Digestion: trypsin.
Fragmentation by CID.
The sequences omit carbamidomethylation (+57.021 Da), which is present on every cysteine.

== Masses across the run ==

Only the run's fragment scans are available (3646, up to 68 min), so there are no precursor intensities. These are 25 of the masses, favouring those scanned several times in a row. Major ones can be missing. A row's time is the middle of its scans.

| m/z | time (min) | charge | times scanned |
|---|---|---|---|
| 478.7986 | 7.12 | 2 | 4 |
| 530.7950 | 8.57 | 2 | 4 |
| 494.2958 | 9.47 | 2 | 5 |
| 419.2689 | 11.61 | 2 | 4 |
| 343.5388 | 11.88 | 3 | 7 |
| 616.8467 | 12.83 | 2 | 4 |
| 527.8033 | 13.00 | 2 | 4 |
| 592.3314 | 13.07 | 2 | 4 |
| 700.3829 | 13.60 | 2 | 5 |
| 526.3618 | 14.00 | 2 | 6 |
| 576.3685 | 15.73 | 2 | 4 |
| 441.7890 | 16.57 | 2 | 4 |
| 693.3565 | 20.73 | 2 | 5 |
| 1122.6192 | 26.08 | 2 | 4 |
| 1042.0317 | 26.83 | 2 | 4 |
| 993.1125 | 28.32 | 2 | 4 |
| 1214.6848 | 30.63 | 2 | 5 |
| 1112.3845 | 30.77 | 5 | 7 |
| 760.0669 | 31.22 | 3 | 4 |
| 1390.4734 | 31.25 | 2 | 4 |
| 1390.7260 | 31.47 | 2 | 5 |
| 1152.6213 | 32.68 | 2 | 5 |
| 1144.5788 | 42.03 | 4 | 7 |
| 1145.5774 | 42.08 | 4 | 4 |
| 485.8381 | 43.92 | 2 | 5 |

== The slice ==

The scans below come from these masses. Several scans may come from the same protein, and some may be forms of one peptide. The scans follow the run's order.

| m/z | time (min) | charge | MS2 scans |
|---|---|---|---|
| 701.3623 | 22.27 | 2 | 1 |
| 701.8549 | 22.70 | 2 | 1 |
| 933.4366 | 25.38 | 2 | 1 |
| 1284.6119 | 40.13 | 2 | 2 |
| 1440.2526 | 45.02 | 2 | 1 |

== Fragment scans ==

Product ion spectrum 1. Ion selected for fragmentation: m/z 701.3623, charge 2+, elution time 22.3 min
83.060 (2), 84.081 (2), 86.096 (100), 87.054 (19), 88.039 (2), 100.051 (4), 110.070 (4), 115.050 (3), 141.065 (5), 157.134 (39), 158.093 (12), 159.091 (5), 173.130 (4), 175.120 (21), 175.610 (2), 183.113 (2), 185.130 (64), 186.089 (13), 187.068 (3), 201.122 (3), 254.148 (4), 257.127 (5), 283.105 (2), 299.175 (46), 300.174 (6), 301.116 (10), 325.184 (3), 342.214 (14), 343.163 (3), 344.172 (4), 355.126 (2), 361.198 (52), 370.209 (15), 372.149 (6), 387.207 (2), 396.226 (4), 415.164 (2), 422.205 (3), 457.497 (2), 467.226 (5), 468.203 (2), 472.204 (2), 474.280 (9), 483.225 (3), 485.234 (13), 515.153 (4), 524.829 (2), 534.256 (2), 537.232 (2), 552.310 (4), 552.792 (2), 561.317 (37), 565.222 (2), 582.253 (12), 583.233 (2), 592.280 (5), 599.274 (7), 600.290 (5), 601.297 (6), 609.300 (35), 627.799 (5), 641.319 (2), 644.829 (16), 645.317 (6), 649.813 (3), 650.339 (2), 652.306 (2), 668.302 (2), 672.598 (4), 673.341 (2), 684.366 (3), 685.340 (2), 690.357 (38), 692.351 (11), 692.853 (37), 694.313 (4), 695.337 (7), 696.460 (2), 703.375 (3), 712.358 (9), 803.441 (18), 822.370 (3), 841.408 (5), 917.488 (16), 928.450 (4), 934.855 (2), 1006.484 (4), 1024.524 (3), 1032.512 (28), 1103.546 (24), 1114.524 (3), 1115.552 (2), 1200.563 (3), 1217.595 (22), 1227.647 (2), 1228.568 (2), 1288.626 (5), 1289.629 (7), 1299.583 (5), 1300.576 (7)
Explained peaks:
86.096	immonium L/I
87.054	immonium N
88.039	immonium D
157.134	a2
158.093	y1-NH3
159.091	immonium W
173.130	internal SI-CO
175.120	y1
183.113	internal SI-H2O
185.130	b2
186.089	internal AN
201.122	internal SI
257.127	internal ANA
299.175	b3
301.116	internal NAD
342.214	a4
343.163	internal DNL
344.172	y2-NH3
361.198	y2
370.209	b4
372.149	internal ANAD
467.226	b5-H2O
468.203	b5-NH3
472.204	internal DNLE
474.280	y3
485.234	b5
561.317	y4
582.253	b6-NH3
599.274	b6
600.290	y10-H2O^2+
609.300	y10^2+
644.829	y11^2+
673.341	y5-NH3
684.366	a7
690.357	y5
692.351	prec-H2O^2+
692.853	prec-NH3^2+
695.337	b7-NH3
712.358	b7
803.441	y6
841.408	b8
917.488	y7
928.450	b9
1032.512	y8
1103.546	y9
1200.563	y10-NH3
1217.595	y10
1288.626	y11
1289.629	y11 iso1
Proposed peptide: IANADNLESIWR (0.99)

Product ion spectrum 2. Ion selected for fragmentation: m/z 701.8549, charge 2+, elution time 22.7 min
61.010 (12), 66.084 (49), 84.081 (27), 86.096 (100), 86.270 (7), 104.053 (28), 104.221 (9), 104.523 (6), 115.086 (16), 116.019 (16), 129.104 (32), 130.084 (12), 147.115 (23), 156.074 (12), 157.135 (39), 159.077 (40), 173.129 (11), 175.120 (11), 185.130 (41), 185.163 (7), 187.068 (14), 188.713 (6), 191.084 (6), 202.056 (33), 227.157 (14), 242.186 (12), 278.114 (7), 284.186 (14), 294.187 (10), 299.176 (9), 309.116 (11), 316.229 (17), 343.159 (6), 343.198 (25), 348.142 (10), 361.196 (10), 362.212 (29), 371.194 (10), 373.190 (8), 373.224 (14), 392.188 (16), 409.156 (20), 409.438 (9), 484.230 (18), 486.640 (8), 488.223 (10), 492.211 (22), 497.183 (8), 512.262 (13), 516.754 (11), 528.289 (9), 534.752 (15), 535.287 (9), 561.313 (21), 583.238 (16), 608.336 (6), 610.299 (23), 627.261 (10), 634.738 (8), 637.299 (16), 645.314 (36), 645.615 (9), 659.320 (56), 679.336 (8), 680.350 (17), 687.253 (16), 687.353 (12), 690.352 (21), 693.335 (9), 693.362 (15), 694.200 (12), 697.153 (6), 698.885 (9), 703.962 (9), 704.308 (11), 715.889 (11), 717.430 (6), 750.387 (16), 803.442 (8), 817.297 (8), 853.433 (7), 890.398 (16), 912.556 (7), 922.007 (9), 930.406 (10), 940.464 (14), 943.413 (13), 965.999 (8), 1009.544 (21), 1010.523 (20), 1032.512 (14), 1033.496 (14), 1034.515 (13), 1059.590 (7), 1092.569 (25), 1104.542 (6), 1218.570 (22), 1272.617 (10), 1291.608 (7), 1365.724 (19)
Explained peaks:
86.096	immonium L/I
157.135	a2
175.120	y1
185.130	b2
299.176	b3
361.196	y2
561.313	y4
583.238	b6-NH3
645.314	y11^2+
690.352	y5
693.335	prec-NH3^2+
803.442	y6
1033.496	y8
1104.542	y9
1218.570	y10
Proposed peptide: IANADN(+0.98)LESIWR (0.40); or IAN(+0.98)ADNLESIWR (0.40)

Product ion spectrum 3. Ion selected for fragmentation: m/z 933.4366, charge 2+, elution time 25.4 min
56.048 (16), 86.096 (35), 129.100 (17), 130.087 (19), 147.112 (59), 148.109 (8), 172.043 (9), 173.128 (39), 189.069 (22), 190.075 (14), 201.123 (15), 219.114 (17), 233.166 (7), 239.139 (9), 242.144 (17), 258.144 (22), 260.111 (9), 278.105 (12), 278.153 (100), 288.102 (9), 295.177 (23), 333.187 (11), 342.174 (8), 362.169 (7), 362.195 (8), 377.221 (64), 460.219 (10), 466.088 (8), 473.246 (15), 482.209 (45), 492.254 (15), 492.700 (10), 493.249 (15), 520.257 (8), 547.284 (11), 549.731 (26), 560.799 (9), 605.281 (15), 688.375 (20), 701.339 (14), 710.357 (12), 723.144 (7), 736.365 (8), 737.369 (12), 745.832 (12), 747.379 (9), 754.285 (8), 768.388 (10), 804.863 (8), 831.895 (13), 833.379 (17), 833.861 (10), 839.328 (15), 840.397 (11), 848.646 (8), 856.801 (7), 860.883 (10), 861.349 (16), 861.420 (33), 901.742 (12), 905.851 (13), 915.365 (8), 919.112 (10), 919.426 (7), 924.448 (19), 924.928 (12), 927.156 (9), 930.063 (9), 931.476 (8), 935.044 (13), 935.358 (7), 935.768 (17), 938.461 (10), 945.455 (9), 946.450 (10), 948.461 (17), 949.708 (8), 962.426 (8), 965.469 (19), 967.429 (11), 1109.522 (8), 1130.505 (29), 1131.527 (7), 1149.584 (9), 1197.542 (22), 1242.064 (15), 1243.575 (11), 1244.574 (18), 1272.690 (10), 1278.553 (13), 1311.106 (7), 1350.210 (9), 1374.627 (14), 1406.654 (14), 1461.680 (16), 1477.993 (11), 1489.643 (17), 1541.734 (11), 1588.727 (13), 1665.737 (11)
Explained peaks: none made
Proposed peptide: unknown

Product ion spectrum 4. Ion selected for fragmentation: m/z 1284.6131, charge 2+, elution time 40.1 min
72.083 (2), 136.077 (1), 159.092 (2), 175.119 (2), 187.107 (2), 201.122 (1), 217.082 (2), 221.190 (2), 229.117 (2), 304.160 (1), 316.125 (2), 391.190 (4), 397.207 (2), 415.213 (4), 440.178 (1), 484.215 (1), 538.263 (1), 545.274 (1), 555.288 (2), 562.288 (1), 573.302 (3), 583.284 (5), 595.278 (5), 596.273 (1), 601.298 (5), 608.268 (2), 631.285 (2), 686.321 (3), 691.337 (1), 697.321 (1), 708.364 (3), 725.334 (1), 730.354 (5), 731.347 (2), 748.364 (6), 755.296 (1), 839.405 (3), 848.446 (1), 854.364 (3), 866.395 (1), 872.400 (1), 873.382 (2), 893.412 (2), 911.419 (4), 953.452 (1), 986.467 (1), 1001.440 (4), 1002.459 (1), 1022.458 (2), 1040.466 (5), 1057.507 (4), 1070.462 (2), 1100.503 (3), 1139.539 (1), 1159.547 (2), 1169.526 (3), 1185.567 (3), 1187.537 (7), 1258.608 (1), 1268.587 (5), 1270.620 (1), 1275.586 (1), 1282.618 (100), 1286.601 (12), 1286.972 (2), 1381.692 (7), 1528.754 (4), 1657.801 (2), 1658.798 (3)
Explained peaks:
136.077	immonium Y
159.092	immonium W
175.119	y1
187.107	b2
201.122	internal VE-CO
217.082	internal SE
229.117	internal VE
304.160	y2
316.125	internal EW
391.190	y3
397.207	b4-H2O
415.213	b4
440.178	internal FYE
538.263	y4
573.302	a5
583.284	b5-H2O
595.278	y5
601.298	b5
708.364	y6
730.354	b6-H2O
748.364	b6
839.405	y7
893.412	b7-H2O
911.419	b7
986.467	y8
1022.458	b8-H2O
1040.466	b8
1057.507	y9
1159.547	a9
1169.526	b9-H2O
1185.567	y11
1187.537	b9
1258.608	a10
1268.587	b10-H2O
1282.618	y12
1286.601	b10
1381.692	y13
1528.754	y14
1657.801	y15
1658.798	y15 iso1
Proposed peptide: SVVEWFYEFVPGAAFMLGFSER (0.99)

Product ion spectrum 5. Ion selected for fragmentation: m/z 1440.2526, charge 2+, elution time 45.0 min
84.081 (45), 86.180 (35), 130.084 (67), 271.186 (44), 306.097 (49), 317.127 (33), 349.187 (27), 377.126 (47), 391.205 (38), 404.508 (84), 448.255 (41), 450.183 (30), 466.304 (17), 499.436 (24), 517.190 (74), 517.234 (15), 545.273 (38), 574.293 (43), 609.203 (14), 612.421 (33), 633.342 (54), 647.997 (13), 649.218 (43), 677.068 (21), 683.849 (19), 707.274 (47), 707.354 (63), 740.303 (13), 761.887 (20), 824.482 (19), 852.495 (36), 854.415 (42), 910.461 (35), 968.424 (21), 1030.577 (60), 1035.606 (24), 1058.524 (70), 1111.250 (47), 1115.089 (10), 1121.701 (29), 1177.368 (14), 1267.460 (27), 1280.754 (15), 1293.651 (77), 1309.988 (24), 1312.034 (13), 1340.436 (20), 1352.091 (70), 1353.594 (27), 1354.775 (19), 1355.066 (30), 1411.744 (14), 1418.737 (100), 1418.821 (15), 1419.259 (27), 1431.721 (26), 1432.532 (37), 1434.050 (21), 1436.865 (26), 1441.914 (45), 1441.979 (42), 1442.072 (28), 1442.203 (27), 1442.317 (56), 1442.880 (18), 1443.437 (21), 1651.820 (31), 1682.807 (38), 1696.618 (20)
Explained peaks: none made
Proposed peptide: unassigned

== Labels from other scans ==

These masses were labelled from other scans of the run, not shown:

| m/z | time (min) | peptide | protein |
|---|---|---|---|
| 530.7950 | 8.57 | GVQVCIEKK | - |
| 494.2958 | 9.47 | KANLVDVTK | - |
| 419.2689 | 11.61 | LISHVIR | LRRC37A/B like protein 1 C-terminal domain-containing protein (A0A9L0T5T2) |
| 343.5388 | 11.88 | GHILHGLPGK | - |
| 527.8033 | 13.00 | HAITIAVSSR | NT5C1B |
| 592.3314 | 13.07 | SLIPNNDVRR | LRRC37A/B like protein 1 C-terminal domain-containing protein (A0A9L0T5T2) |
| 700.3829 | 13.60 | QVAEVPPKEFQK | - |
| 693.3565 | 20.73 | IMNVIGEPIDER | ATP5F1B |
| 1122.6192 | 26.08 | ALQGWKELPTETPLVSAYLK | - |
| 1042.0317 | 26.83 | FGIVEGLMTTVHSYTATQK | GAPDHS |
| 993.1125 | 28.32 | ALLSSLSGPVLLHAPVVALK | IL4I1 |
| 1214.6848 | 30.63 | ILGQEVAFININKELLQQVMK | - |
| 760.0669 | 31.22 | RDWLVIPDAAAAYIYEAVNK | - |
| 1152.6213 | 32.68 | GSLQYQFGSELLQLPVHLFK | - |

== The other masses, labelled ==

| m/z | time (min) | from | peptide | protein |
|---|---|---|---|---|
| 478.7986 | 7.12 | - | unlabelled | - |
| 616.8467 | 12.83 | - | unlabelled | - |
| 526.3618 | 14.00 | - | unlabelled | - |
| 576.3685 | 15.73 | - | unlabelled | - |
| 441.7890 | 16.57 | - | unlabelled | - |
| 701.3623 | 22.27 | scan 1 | IANADNLESIWR | - |
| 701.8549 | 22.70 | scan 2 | IANADN(+0.98)LESIWR (site uncertain) | - |
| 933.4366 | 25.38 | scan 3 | unlabelled | - |
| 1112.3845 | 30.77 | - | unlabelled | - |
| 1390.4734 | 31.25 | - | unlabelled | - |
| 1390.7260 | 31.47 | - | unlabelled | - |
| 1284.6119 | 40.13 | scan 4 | SVVEWFYEFVPGAAFMLGFSER | - |
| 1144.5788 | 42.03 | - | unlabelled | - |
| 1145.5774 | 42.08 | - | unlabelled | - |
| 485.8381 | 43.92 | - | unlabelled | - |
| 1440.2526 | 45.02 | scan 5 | unlabelled | - |